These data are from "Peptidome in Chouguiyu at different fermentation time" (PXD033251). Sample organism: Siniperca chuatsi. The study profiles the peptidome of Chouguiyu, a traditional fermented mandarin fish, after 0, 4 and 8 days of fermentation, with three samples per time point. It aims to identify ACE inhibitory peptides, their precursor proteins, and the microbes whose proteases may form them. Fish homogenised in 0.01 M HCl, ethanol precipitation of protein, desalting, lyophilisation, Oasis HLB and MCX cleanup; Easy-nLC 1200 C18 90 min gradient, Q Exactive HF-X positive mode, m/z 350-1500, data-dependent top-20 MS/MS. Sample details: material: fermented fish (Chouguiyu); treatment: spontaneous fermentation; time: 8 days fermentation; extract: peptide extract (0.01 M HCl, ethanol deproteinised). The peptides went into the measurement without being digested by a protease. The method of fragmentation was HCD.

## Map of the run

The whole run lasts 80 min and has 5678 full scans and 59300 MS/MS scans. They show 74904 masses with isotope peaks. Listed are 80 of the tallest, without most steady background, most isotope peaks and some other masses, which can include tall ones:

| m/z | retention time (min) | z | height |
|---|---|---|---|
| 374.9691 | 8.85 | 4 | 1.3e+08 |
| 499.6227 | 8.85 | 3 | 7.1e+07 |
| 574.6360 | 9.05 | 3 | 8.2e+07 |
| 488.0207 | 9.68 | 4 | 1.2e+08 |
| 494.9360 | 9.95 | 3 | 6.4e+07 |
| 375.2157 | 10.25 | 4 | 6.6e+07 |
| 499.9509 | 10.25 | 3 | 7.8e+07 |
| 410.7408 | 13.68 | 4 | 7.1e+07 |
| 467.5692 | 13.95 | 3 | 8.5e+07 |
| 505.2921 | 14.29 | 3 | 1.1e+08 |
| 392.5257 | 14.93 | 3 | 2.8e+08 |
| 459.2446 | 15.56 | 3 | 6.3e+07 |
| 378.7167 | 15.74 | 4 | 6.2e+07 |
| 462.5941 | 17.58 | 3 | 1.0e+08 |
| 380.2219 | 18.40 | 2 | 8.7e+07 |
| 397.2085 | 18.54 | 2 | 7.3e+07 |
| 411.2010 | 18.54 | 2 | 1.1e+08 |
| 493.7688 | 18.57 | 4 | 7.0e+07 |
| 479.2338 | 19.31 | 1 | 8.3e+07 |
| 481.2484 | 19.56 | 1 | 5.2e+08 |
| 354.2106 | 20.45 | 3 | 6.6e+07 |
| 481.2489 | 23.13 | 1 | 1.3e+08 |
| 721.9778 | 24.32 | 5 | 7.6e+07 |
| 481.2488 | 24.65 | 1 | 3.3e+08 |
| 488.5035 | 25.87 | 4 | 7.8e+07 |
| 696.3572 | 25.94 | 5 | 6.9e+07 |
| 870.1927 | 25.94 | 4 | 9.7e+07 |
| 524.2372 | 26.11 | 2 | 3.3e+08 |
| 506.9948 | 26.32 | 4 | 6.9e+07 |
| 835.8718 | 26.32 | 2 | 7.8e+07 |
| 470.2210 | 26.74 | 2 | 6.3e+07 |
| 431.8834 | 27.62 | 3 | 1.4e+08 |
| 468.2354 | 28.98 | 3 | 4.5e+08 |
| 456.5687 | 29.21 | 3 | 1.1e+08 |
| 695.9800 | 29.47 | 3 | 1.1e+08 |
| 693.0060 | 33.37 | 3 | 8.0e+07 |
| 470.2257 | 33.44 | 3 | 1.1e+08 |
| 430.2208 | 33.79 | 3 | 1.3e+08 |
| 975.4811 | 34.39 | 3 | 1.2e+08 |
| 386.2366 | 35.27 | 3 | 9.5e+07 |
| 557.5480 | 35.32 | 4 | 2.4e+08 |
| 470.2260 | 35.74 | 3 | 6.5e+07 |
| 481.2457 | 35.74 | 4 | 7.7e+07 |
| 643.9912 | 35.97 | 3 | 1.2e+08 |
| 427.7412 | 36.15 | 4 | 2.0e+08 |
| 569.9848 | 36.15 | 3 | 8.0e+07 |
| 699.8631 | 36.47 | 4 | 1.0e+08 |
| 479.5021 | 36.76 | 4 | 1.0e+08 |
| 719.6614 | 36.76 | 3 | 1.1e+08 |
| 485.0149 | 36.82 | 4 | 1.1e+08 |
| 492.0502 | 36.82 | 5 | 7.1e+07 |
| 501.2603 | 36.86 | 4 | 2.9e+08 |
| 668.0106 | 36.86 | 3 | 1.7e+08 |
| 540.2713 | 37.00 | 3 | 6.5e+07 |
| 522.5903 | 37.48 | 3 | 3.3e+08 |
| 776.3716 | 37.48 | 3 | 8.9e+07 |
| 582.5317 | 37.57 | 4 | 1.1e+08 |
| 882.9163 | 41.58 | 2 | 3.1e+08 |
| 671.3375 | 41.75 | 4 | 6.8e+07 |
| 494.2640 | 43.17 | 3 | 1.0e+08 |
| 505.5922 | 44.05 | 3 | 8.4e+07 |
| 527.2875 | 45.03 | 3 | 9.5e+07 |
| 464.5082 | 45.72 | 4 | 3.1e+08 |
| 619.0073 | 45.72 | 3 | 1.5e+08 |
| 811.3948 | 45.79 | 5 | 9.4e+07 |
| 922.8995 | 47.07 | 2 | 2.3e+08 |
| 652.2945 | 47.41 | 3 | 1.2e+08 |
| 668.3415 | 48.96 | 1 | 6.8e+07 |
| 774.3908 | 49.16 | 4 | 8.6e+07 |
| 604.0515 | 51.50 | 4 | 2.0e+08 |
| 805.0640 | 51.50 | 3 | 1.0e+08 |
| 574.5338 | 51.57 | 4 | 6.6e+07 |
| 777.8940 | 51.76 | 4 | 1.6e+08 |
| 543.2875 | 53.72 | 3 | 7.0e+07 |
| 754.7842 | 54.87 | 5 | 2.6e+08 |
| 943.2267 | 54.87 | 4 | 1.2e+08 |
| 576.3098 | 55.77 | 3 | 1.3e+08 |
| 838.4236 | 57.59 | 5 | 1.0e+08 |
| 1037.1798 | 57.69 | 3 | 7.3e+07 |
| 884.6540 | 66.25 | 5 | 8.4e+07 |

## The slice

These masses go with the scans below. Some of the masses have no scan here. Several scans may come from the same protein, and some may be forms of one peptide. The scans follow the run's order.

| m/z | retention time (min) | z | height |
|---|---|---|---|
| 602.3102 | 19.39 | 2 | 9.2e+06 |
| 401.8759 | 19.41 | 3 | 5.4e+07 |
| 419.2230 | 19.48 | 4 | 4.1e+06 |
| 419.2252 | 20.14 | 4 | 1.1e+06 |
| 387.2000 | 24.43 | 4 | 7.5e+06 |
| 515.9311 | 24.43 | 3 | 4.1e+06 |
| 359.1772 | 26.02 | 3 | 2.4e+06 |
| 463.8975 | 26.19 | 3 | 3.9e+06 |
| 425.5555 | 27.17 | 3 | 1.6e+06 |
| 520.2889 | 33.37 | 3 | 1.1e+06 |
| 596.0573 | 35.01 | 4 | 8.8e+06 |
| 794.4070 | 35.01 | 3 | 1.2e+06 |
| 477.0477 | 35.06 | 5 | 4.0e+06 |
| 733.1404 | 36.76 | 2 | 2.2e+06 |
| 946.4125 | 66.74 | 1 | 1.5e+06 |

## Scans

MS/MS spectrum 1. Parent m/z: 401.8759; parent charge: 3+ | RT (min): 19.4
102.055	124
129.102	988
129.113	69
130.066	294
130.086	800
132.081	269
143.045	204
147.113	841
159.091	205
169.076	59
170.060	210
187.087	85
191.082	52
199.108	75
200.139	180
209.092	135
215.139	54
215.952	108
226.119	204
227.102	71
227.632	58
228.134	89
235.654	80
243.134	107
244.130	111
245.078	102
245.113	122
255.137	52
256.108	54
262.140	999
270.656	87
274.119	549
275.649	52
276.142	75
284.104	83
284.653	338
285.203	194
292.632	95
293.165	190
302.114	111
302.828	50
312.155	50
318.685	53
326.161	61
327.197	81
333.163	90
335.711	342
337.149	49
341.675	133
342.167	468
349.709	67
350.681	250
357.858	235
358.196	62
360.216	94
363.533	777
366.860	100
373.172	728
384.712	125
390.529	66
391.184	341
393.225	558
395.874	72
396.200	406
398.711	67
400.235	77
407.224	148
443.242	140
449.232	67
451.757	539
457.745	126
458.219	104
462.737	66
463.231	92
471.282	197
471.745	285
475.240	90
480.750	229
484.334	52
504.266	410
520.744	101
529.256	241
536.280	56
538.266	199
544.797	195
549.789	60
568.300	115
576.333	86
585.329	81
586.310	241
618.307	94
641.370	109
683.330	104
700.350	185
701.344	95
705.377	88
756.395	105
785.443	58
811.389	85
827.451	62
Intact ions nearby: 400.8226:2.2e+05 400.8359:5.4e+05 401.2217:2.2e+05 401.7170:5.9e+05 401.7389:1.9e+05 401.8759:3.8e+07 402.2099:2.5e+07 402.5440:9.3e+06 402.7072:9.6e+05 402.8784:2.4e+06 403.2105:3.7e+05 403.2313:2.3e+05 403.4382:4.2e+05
Rank 1: DWRKNIEDK
Chance of being right: 0.99
Assignments:
147.113: y1
262.140: y2
391.184: y3
504.266: y4
618.307: y5
451.757: y7++
544.797: y8++
363.533: y8+++
302.114: b2
458.219: b3
586.310: b4
700.350: b5
350.681: b5++
407.224: b6++
471.745: b7++
529.256: b8++
129.102: y1-H2O
130.086: y1-NH3
244.130: y2-H2O
245.113: y2-NH3
373.172: y3-H2O
187.087: y3-H2O++
443.242: y7-NH3++
536.280: y8-NH3++
284.104: b2-H2O
568.300: b4-H2O
284.653: b4-H2O++
683.330: b5-NH3
341.675: b5-H2O++
342.167: b5-NH3++
398.711: b6-NH3++
462.737: b7-H2O++
463.231: b7-NH3++
520.744: b8-NH3++
274.119: a2
395.874: parent-H2O+++
396.200: parent-NH3+++
200.139: int(NI-CO)
215.139: int(IE-CO)
228.134: int(NI)
243.134: int(IE)
245.078: int(ED)
285.203: int(RK)
471.282: int(WRK)
585.329: int(WRKN)
102.055: imm. E
129.113: imm. R
159.091: imm. W

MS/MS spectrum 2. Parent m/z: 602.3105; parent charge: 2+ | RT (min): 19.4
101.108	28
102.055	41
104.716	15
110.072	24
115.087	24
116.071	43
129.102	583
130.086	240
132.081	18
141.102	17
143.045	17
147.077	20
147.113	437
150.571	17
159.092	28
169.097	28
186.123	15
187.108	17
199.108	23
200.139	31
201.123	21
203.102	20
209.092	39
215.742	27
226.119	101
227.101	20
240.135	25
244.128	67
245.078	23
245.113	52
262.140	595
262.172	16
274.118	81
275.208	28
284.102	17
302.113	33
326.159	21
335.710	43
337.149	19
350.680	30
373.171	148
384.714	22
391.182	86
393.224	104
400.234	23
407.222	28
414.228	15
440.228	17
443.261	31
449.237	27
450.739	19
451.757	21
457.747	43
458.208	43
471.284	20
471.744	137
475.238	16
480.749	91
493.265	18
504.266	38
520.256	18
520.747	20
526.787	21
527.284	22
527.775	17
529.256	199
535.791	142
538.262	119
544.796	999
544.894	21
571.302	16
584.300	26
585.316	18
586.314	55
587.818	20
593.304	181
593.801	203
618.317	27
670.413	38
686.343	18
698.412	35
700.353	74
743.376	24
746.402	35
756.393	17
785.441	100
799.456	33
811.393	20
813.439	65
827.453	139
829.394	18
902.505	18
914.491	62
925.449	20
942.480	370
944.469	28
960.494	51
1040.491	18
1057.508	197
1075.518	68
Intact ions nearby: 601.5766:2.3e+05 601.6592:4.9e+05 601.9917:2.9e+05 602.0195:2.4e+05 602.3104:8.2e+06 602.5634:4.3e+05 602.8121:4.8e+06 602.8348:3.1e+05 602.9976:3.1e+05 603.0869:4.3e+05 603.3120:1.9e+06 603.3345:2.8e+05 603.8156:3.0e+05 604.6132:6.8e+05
Same neutral mass as scan 1, at another charge and at about the same time. Recurring here: that scan's b7++, b8++, y1, y2, y3, y4, y7++ and y8++.
Rank 1: DWRKNIEDK
Chance of being right: 0.99
Assignments:
147.113: y1
262.140: y2
391.182: y3
504.266: y4
746.402: y6
902.505: y7
451.757: y7++
544.796: y8++
302.113: b2
586.314: b4
700.353: b5
350.680: b5++
813.439: b6
407.222: b6++
942.480: b7
471.744: b7++
1057.508: b8
529.256: b8++
129.102: y1-H2O
130.086: y1-NH3
244.128: y2-H2O
245.113: y2-NH3
373.171: y3-H2O
535.791: y8-H2O++
284.102: b2-H2O
925.449: b7-NH3
520.256: b8-H2O++
520.747: b8-NH3++
274.118: a2
785.441: a6
593.304: parent-H2O++
593.801: parent-NH3++
245.078: int(ED)
471.284: int(WRK)
101.108: imm. K
102.055: imm. E
159.092: imm. W

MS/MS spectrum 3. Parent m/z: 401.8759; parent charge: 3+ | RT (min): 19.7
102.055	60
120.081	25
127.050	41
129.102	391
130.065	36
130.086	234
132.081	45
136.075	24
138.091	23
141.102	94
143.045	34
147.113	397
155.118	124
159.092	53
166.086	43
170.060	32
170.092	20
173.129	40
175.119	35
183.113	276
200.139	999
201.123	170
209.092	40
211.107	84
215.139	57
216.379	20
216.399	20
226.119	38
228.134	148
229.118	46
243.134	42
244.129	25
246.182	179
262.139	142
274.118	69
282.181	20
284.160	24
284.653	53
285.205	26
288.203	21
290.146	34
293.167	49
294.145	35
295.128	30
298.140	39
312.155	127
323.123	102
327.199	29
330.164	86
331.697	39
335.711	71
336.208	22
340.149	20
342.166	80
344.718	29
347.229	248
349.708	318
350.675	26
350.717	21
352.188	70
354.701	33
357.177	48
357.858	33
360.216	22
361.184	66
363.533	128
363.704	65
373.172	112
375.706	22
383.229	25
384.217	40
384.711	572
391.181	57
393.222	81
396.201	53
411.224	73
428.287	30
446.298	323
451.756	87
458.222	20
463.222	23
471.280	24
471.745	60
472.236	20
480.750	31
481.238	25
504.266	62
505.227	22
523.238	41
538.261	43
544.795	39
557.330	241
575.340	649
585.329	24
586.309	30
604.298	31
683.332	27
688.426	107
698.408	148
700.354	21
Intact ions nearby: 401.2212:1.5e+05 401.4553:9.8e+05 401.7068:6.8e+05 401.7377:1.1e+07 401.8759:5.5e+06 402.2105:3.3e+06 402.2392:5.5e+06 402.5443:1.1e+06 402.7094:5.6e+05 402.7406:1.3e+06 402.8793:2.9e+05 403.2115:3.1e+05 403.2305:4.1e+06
Same precursor as scan 1 and at about the same time. The peaks in common include scan 1's b7++, y1, y2, y3, y4, y7++, y8++ and y8+++.
Rank 1: DWRKNIEDK
Chance of being right: 0.99
Assignments:
147.113: y1
262.139: y2
391.181: y3
504.266: y4
451.756: y7++
544.795: y8++
363.533: y8+++
586.309: b4
700.354: b5
350.675: b5++
471.745: b7++
129.102: y1-H2O
130.086: y1-NH3
244.129: y2-H2O
373.172: y3-H2O
284.653: b4-H2O++
342.166: b5-NH3++
274.118: a2
396.201: parent-NH3+++
102.055: imm. E
159.092: imm. W

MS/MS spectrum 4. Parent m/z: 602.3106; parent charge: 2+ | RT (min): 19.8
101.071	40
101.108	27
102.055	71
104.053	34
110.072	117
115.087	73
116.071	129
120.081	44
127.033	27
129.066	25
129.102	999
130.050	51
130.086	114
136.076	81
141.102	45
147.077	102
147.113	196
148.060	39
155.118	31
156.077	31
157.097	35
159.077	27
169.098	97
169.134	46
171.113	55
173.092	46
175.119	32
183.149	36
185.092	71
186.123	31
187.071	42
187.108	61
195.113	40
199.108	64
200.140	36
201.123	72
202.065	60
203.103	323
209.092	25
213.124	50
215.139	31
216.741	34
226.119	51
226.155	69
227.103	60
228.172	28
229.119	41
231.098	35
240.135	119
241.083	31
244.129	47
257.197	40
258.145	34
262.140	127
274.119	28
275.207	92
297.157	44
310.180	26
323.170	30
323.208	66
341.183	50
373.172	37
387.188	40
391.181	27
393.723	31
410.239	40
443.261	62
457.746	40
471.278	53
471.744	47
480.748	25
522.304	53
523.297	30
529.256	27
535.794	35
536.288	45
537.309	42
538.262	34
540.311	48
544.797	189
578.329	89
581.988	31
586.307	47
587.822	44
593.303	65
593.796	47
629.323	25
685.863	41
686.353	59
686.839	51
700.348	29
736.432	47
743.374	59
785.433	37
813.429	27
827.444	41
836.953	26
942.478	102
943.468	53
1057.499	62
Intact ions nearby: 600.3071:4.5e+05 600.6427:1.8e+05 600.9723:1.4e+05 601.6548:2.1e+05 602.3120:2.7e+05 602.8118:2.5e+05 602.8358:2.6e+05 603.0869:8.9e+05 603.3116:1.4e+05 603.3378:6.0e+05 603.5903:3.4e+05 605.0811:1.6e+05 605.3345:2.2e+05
Same precursor as scan 2 and at about the same time. Recurring here: scan 2's b7, b7++, b8, b8++, y1, y2, y3 and y8++.
Rank 1: DWRKNIEDK
Chance of being right: 0.99
Assignments:
147.113: y1
262.140: y2
391.181: y3
544.797: y8++
586.307: b4
700.348: b5
813.429: b6
942.478: b7
471.744: b7++
1057.499: b8
529.256: b8++
129.102: y1-H2O
130.086: y1-NH3
244.129: y2-H2O
373.172: y3-H2O
535.794: y8-H2O++
536.288: y8-NH3++
274.119: a2
593.303: parent-H2O++
593.796: parent-NH3++
471.278: int(WRK)
101.108: imm. K
102.055: imm. E

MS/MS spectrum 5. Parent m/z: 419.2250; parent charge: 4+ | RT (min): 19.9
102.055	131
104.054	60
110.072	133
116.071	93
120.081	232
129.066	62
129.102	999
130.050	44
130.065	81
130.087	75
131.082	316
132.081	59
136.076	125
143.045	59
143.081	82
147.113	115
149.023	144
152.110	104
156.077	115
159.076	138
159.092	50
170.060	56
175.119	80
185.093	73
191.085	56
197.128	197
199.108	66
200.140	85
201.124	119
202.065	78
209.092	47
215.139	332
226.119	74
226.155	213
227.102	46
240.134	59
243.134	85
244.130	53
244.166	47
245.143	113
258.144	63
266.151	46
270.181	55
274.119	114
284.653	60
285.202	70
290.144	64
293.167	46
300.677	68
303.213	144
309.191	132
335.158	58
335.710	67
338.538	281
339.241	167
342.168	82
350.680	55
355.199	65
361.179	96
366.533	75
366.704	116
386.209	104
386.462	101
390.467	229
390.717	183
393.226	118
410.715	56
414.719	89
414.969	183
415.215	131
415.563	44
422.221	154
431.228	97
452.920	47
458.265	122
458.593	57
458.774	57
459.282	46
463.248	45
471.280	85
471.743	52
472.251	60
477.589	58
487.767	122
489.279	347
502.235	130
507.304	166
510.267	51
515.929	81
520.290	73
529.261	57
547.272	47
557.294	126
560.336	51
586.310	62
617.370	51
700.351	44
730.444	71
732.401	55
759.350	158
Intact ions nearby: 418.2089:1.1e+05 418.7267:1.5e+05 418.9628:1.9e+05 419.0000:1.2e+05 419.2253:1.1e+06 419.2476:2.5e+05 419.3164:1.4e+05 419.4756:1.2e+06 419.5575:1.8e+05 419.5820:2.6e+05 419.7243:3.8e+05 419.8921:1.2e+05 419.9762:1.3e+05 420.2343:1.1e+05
Against scan 4, the neutral mass is about 470.26 Da heavier. The peaks in common include scan 4's b4, b5, b7++, b8++ and y1. Moved by the same mass: that scan's y2 to 732.401 (y6 here).
Rank 1: DWRKNIEDKADRK
Chance of being right: 0.99
Assignments:
147.113: y1
303.213: y2
152.110: y2++
489.279: y4
245.143: y4++
617.370: y5
309.191: y5++
732.401: y6
366.704: y6++
431.228: y7++
487.767: y8++
458.265: y11+++
520.290: y12+++
390.467: y12++++
586.310: b4
700.351: b5
350.680: b5++
471.743: b7++
529.261: b8++
129.102: y1-H2O
130.087: y1-NH3
285.202: y2-H2O
472.251: y4-NH3
300.677: y5-NH3++
422.221: y7-H2O++
284.653: b4-H2O++
342.168: b5-NH3++
274.119: a2
414.719: parent-H2O++++
414.969: parent-NH3++++
471.280: int(WRK)
102.055: imm. E
159.092: imm. W
390.717: y12++++ 13C

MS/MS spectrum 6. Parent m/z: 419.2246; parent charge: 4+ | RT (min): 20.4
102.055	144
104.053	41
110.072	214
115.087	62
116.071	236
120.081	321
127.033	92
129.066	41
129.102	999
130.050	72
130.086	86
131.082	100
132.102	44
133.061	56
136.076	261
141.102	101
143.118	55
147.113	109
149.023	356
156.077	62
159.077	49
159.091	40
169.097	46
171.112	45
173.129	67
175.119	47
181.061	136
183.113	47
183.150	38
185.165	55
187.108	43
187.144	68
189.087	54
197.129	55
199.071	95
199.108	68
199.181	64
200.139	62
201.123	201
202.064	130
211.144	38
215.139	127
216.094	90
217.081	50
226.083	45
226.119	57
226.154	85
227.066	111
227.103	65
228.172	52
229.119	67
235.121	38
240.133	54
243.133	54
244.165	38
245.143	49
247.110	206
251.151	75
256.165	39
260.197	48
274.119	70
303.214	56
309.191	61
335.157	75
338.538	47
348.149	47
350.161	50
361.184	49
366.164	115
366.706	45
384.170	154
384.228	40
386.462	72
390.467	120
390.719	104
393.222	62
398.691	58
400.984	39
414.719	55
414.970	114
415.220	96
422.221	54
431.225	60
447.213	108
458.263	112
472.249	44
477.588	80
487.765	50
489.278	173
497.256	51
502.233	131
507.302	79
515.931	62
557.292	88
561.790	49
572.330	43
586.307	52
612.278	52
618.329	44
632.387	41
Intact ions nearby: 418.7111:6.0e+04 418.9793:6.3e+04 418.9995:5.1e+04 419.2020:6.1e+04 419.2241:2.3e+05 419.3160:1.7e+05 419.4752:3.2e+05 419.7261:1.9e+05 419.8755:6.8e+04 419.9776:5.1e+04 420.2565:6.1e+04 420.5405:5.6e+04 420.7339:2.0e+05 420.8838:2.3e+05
Same precursor as scan 5 and at about the same time. The peaks in common include that scan's y4, y4++, y5++, y6++, y7++, y8++, y11+++ and y12++++.
Rank 1: DWRKNIEDKADRK
Chance of being right: 0.90
Assignments:
147.113: y1
303.214: y2
489.278: y4
245.143: y4++
309.191: y5++
366.706: y6++
431.225: y7++
487.765: y8++
458.263: y11+++
390.467: y12++++
586.307: b4
129.102: y1-H2O
130.086: y1-NH3
472.249: y4-NH3
422.221: y7-H2O++
274.119: a2
414.719: parent-H2O++++
414.970: parent-NH3++++
102.055: imm. E
159.091: imm. W
390.719: y12++++ 13C
415.220: parent-NH3++++ 13C

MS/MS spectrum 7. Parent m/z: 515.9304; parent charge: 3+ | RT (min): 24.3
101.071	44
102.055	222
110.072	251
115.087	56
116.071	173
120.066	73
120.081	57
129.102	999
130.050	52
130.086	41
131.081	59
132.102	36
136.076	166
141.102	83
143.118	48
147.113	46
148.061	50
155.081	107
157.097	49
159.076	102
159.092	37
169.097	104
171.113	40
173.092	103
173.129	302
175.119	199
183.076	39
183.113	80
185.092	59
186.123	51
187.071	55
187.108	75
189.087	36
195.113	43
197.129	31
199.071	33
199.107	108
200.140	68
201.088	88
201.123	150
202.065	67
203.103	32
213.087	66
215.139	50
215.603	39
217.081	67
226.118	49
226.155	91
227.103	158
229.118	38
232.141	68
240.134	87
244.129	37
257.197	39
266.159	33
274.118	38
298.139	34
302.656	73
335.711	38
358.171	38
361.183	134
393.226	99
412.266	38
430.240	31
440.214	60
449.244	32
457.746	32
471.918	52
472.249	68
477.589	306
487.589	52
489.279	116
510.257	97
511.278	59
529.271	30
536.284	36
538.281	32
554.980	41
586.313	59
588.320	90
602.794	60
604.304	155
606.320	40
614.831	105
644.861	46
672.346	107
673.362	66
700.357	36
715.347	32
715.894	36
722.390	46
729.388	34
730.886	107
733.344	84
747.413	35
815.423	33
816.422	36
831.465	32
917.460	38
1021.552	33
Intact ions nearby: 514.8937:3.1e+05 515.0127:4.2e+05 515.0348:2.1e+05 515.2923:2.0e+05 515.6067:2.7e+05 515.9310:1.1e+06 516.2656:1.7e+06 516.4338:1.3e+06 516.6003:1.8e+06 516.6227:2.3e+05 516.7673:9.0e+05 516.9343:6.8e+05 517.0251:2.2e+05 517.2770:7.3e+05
Compared with scan 6, the neutral mass is about 128.10 Da lighter. The peaks in common include scan 6's b4. Shifted by that mass, divided by the ion's charge: that scan's y2 to 175.119 (y1 here), y4 to 361.183 (y3 here), y6++ to 302.656 (y5++ here).
Rank 1: DWRKNIEDKADR
Chance of being right: 0.90
Assignments:
175.119: y1
361.183: y3
489.279: y4
604.304: y5
302.656: y5++
733.344: y6
477.589: y11+++
586.313: b4
700.357: b5
472.249: y4-NH3
715.347: y6-H2O
358.171: y6-H2O++
274.118: a2
510.257: parent-NH3+++
102.055: imm. E
159.092: imm. W

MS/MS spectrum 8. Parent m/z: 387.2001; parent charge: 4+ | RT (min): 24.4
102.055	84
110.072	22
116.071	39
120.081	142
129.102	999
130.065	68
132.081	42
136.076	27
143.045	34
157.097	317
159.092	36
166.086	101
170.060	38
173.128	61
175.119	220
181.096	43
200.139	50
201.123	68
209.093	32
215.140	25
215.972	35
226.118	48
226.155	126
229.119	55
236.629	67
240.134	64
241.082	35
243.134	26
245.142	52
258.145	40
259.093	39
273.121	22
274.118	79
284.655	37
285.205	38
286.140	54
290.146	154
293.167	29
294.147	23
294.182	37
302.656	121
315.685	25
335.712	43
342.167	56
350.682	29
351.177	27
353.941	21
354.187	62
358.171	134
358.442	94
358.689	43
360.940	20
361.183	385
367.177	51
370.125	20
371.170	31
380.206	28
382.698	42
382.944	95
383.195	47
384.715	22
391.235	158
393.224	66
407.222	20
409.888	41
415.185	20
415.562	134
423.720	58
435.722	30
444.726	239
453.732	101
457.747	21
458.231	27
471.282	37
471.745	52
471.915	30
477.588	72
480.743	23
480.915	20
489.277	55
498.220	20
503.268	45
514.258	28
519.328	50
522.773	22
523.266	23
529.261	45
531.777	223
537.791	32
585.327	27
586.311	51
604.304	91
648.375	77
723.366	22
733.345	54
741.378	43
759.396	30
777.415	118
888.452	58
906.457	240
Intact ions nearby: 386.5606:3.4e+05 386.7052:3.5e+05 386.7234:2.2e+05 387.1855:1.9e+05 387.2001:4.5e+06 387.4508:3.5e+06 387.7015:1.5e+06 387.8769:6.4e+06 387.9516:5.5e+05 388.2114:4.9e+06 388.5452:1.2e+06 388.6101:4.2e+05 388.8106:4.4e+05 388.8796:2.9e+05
The same neutral mass as scan 7, in a different charge state and at about the same time. Shared peaks include that scan's b4, y1, y3, y4, y5, y5++, y6 and y11+++.
Rank 1: DWRKNIEDKADR
Chance of being right: 0.99
Assignments:
175.119: y1
290.146: y2
361.183: y3
181.096: y3++
489.277: y4
245.142: y4++
604.304: y5
302.656: y5++
733.345: y6
367.177: y6++
423.720: y7++
480.743: y8++
415.562: y10+++
477.588: y11+++
358.442: y11++++
586.311: b4
350.682: b5++
407.222: b6++
471.745: b7++
529.261: b8++
273.121: y2-NH3
236.629: y4-NH3++
358.171: y6-H2O++
284.655: b4-H2O++
342.167: b5-NH3++
274.118: a2
382.698: parent-H2O++++
382.944: parent-NH3++++
471.282: int(WRK)
585.327: int(WRKN)
102.055: imm. E
159.092: imm. W
383.195: parent-NH3++++ 13C

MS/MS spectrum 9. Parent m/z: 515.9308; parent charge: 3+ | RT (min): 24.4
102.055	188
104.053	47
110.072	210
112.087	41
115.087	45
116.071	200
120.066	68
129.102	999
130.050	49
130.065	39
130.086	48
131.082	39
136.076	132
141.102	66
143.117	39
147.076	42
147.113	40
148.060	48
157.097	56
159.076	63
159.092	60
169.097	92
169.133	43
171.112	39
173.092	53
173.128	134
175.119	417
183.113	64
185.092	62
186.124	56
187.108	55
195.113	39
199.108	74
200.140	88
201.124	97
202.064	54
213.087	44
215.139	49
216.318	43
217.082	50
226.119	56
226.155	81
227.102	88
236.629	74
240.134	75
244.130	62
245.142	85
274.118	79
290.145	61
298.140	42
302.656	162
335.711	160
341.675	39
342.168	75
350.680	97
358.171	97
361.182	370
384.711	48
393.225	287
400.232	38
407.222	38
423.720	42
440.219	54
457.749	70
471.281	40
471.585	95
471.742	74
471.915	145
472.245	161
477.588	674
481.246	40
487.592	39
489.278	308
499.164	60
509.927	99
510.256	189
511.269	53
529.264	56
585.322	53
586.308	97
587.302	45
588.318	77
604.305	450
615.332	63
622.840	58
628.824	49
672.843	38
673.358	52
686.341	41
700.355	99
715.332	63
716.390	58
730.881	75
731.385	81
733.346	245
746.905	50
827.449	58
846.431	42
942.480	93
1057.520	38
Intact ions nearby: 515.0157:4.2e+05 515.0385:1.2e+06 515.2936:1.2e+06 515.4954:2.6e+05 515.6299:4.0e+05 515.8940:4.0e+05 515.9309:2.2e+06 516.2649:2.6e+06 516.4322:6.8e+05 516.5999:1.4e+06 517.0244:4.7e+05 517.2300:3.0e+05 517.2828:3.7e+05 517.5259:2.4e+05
Same neutral mass as scan 8, in a different charge state and at about the same time. Shared peaks include scan 8's y3, y4, y4++, y5, y5++, y6, y7++ and y11+++.
Rank 1: DWRKNIEDKADR
Chance of being right: 0.99
Assignments:
175.119: y1
290.145: y2
361.182: y3
489.278: y4
245.142: y4++
604.305: y5
302.656: y5++
733.346: y6
846.431: y7
423.720: y7++
622.840: y10++
477.588: y11+++
586.308: b4
700.355: b5
350.680: b5++
407.222: b6++
942.480: b7
471.742: b7++
628.824: b10++
686.341: b11++
236.629: y4-NH3++
715.332: y6-H2O
358.171: y6-H2O++
341.675: b5-H2O++
342.168: b5-NH3++
274.118: a2
509.927: parent-H2O+++
510.256: parent-NH3+++
471.281: int(WRK)
585.322: int(WRKN)
102.055: imm. E
112.087: imm. R-NH3
159.092: imm. W

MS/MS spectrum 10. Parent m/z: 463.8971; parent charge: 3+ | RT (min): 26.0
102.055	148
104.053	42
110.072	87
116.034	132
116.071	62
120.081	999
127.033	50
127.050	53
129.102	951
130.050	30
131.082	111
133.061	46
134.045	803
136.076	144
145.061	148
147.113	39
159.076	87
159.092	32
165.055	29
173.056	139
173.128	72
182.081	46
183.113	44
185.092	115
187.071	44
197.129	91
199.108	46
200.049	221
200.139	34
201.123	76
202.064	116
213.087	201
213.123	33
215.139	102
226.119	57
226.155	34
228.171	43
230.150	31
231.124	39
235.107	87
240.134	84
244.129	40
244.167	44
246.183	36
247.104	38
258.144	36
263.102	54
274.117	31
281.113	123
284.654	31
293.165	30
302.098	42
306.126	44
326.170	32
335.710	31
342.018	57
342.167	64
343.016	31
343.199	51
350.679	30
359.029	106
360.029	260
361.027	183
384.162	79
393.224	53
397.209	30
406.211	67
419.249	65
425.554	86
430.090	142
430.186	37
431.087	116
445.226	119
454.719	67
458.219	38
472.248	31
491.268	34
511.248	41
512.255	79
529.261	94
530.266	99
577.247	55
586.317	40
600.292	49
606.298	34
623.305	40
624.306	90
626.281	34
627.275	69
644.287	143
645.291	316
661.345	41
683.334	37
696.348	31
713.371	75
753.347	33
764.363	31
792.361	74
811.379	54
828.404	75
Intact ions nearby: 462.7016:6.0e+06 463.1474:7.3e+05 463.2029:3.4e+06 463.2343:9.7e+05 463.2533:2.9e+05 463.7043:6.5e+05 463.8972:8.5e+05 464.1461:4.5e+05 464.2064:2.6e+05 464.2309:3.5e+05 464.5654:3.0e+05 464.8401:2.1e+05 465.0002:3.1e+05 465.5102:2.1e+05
Against scan 7, this peptide measures about 156.10 Da lighter. The peaks in common include that scan's b4. Shifted by that mass, divided by the ion's charge: that scan's y6 to 577.247 (y5 here), y11+++ to 425.554 (y10+++ here).
Rank 1: DWRKNIEDKAD
Chance of being right: 0.98
Assignments:
134.045: y1
577.247: y5
425.554: y10+++
458.219: b3
586.317: b4
350.679: b5++
529.261: b8++
116.034: y1-H2O
187.071: y2-H2O
430.186: y4-H2O
284.654: b4-H2O++
683.334: b5-NH3
342.167: b5-NH3++
274.117: a2
102.055: imm. E
159.092: imm. W

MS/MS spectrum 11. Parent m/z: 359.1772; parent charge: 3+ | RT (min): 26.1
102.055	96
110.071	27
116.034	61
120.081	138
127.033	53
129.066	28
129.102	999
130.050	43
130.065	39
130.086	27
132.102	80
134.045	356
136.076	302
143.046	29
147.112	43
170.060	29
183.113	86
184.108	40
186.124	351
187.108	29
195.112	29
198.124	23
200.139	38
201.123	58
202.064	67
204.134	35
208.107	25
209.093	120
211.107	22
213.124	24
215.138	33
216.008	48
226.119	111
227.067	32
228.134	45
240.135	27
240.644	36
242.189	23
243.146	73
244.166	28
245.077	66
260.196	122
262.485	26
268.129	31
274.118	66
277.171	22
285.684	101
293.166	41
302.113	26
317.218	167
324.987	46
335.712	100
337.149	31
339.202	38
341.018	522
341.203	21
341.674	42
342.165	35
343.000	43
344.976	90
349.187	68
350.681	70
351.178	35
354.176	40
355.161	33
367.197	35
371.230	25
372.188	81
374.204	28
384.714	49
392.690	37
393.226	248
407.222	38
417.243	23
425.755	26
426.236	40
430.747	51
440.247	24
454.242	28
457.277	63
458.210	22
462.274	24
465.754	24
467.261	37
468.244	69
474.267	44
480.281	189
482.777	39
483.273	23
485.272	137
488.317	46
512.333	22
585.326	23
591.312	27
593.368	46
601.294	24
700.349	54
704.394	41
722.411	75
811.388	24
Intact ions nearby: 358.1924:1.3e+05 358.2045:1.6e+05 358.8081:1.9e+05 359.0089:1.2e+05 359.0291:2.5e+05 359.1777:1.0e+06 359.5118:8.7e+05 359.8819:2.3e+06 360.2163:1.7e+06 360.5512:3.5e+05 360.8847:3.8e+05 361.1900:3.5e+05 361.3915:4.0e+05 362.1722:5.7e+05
Against scan 1, this peptide measures about 128.10 Da lighter. The peaks in common include scan 1's b2, b3, b5, b5++ and b6++. Moved by the same mass: that scan's y2 to 134.045 (y1 here).
Rank 1: DWRKNIED
Chance of being right: 0.75
Close rivals: other - 0.25
Assignments:
134.045: y1
302.113: b2
458.210: b3
700.349: b5
350.681: b5++
407.222: b6++
116.034: y1-H2O
245.077: y2-H2O
341.674: b5-H2O++
342.165: b5-NH3++
274.118: a2
102.055: imm. E

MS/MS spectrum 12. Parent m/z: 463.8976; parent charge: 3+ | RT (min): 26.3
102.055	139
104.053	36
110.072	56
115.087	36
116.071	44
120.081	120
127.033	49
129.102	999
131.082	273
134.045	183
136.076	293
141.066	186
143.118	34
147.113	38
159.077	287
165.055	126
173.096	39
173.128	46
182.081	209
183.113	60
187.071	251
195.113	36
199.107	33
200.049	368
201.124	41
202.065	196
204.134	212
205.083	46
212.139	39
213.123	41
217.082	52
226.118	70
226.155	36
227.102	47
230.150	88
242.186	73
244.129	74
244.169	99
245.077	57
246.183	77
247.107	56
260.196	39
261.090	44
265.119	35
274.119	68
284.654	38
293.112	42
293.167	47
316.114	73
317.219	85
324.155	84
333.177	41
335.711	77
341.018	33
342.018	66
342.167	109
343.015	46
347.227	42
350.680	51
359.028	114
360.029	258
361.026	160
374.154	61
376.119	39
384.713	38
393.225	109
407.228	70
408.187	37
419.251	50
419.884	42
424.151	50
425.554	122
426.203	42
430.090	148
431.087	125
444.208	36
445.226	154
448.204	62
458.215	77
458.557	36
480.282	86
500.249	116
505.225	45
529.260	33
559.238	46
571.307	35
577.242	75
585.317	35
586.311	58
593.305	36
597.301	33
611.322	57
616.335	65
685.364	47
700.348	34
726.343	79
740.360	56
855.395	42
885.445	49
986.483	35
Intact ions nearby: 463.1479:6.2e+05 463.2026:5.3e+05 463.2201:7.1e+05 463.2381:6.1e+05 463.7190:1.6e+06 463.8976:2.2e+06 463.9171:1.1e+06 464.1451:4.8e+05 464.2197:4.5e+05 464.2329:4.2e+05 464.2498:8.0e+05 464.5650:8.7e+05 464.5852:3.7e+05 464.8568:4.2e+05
Same precursor as scan 10 and at about the same time. Recurring here: scan 10's b3, b4, b5++, b8++, y1, y5 and y10+++.
Rank 1: DWRKNIEDKAD
Chance of being right: 0.90
Assignments:
134.045: y1
205.083: y2
333.177: y3
448.204: y4
577.242: y5
425.554: y10+++
458.215: b3
586.311: b4
700.348: b5
350.680: b5++
529.260: b8++
593.305: b9++
187.071: y2-H2O
559.238: y5-H2O
284.654: b4-H2O++
342.167: b5-NH3++
274.119: a2
102.055: imm. E

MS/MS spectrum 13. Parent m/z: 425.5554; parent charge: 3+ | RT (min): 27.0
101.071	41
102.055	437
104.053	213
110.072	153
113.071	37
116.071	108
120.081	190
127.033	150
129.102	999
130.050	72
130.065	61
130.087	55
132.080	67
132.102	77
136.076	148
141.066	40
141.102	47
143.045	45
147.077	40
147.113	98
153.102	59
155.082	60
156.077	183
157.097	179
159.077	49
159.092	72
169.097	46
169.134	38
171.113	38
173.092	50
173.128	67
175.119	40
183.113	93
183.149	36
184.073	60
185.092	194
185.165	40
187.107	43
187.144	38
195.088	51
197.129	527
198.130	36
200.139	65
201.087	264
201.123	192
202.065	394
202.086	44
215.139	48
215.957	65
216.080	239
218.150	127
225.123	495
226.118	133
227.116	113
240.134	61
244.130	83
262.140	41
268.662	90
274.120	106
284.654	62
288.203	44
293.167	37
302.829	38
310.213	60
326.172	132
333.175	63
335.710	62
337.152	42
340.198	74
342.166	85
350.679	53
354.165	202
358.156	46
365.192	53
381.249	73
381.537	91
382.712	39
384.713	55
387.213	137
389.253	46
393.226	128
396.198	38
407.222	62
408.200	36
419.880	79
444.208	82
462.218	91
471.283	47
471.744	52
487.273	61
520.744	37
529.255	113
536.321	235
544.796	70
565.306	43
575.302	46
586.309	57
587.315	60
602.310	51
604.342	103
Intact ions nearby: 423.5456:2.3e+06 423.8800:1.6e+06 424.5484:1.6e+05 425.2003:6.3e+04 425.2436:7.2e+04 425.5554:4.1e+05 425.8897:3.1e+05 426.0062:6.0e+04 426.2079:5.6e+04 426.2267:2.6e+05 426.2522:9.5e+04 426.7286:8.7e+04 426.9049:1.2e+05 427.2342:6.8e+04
Against scan 4, this peptide measures about 71.04 Da heavier. Recurring here: that scan's b4, b7++ and b8++. Shifted by that mass: that scan's y1 to 218.150 (y2 here), y2 to 333.175 (y3 here), y3 to 462.218 (y4 here).
Rank 1: DWRKNIEDKA
Chance of being right: 0.90
Assignments:
218.150: y2
333.175: y3
462.218: y4
575.302: y5
487.273: y8++
387.213: y9+++
586.309: b4
350.679: b5++
407.222: b6++
471.744: b7++
529.255: b8++
200.139: y2-H2O
201.123: y2-NH3
444.208: y4-H2O
284.654: b4-H2O++
342.166: b5-NH3++
520.744: b8-NH3++
274.120: a2
419.880: parent-NH3+++
102.055: imm. E
159.092: imm. W

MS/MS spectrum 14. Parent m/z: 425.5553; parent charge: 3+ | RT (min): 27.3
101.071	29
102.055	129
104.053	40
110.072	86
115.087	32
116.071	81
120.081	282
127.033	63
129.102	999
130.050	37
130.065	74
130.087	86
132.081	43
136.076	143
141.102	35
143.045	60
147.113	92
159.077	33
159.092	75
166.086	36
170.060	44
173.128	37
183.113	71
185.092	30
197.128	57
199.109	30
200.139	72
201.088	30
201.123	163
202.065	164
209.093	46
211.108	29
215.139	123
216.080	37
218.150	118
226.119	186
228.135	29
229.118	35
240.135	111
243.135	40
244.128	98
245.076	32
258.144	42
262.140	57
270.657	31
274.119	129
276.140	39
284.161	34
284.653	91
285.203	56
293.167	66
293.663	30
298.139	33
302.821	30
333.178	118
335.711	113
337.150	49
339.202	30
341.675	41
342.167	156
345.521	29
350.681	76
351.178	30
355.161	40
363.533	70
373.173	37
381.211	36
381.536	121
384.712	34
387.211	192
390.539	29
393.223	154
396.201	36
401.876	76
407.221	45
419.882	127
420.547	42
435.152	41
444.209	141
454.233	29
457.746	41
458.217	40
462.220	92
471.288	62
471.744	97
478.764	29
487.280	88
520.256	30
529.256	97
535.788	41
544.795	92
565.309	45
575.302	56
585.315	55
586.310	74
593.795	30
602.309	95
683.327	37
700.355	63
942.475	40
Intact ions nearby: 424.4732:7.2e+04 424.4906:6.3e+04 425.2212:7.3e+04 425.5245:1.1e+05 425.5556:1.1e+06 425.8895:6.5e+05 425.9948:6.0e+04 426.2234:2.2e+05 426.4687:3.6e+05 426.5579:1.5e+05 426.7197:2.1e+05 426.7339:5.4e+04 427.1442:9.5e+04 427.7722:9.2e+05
Same precursor as scan 13 and at about the same time. The peaks in common include that scan's b7++, b8++, y2, y3, y4, y5, y8++ and y9+++.
Rank 1: DWRKNIEDKA
Chance of being right: 0.99
Assignments:
218.150: y2
333.178: y3
462.220: y4
575.302: y5
487.280: y8++
387.211: y9+++
458.217: b3
586.310: b4
293.663: b4++
700.355: b5
350.681: b5++
407.221: b6++
942.475: b7
471.744: b7++
529.256: b8++
200.139: y2-H2O
201.123: y2-NH3
444.209: y4-H2O
478.764: y8-NH3++
284.653: b4-H2O++
683.327: b5-NH3
341.675: b5-H2O++
342.167: b5-NH3++
520.256: b8-H2O++
274.119: a2
419.882: parent-NH3+++
355.161: int(EDK-H2O)
373.173: int(EDK)
102.055: imm. E
159.092: imm. W

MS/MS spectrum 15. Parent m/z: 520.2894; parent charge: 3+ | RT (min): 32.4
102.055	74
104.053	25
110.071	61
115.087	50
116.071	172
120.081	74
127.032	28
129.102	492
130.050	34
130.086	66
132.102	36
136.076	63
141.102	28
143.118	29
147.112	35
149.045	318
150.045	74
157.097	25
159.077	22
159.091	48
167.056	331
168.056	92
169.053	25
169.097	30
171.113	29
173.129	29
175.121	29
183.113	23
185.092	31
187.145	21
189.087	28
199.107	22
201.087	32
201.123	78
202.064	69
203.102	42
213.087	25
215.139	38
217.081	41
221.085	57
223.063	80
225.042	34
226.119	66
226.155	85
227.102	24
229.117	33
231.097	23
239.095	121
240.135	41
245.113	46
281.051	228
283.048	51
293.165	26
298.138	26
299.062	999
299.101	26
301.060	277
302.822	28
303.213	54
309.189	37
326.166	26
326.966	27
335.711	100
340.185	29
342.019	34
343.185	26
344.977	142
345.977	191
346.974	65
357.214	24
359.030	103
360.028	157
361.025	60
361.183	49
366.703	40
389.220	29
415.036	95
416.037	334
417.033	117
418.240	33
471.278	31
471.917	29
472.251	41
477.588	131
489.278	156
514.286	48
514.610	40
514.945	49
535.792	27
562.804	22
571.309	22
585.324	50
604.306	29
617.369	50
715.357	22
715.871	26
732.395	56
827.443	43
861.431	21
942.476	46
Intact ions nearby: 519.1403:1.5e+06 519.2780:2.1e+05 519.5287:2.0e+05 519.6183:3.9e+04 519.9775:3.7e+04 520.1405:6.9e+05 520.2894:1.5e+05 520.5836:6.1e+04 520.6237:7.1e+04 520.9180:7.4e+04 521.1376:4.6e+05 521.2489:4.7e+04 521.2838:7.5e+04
Against scan 6, the neutral mass is about 115.02 Da lighter. Shared peaks include that scan's y1, y2, y4, y5++ and y6++. Shifted by that mass: scan 6's b4 to 471.278 (b3 here).
Rank 1: WRKNIEDKADRK
Chance of being right: 0.90
Assignments:
147.112: y1
303.213: y2
418.240: y3
489.278: y4
617.369: y5
309.189: y5++
732.395: y6
366.703: y6++
861.431: y7
343.185: b2
471.278: b3
585.324: b4
293.165: b4++
827.443: b6
942.476: b7
535.792: b8++
571.309: b9++
129.102: y1-H2O
130.086: y1-NH3
472.251: y4-NH3
326.166: b2-NH3
562.804: b9-NH3++
514.286: parent-H2O+++
514.610: parent-NH3+++
102.055: imm. E
159.091: imm. W
514.945: parent-NH3+++ 13C

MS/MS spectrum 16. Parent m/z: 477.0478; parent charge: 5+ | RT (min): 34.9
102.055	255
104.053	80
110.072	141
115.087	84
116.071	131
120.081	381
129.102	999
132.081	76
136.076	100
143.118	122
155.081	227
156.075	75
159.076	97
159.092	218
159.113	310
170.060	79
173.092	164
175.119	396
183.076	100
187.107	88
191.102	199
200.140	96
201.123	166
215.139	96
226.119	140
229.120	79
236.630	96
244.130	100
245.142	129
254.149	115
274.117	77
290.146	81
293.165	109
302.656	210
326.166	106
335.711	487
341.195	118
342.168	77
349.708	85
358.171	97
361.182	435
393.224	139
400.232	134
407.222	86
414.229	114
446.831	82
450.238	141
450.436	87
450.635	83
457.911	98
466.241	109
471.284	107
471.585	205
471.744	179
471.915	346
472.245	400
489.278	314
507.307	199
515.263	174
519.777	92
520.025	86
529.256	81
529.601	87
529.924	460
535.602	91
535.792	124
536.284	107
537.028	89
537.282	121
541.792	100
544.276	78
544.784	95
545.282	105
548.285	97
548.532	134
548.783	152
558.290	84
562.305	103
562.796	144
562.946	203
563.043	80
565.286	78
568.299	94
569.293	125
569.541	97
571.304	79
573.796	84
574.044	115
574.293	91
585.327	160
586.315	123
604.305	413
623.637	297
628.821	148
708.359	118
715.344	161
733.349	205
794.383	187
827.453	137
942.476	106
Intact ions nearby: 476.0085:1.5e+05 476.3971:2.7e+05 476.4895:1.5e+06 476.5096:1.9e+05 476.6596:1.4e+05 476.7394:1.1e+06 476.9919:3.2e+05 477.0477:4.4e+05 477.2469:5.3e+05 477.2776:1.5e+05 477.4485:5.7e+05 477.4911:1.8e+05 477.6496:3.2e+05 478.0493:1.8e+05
Relative to scan 5, the neutral mass is about 707.33 Da heavier. Shared peaks include scan 5's b4, b7++ and b8++.
Rank 1: DWRKNIEDKADRKKMFETA
Chance of being right: 0.90
Assignments:
191.102: y2
586.315: b4
407.222: b6++
942.476: b7
471.744: b7++
529.256: b8++
628.821: b10++
173.092: y2-H2O
568.299: b4-H2O
342.168: b5-NH3++
274.117: a2
102.055: imm. E
104.053: imm. M
120.081: imm. F
159.092: imm. W

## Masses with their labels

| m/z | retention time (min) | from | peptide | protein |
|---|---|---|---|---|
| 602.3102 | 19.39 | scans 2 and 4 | DWRKNIEDK | Troponin I (B9VJM2) |
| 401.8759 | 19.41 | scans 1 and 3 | DWRKNIEDK | Troponin I (B9VJM2) |
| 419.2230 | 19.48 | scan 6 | DWRKNIEDKADRK | Troponin I (B9VJM2) |
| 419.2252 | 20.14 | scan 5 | DWRKNIEDKADRK | Troponin I (B9VJM2) |
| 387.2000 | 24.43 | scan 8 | DWRKNIEDKADR | Troponin I (B9VJM2) |
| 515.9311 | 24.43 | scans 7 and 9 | DWRKNIEDKADR | Troponin I (B9VJM2) |
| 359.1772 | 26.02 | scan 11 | DWRKNIED (uncertain) | Troponin I (B9VJM2), if the peptide is right |
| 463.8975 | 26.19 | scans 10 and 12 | DWRKNIEDKAD | Troponin I (B9VJM2) |
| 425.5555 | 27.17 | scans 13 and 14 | DWRKNIEDKA | Troponin I (B9VJM2) |
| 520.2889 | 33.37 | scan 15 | WRKNIEDKADRK | Troponin I (B9VJM2) |
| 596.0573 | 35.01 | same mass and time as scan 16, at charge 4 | DWRKNIEDKADRKKMFETA | Troponin I (B9VJM2) |
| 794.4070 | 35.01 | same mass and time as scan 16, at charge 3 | DWRKNIEDKADRKKMFETA | Troponin I (B9VJM2) |
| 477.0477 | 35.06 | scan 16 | DWRKNIEDKADRKKMFETA | Troponin I (B9VJM2) |
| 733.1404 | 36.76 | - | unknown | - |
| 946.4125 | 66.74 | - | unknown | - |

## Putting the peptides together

- Scans 1, 2, 3, 4, 5, 6, 7, 8, 9, 10, 12, 13, 14, 15 and 16: 7 peptides of Troponin I (B9VJM2, Siniperca chuatsi). These scans cover residues 153-171 of its 171 residues. Scan 11 may belong here too.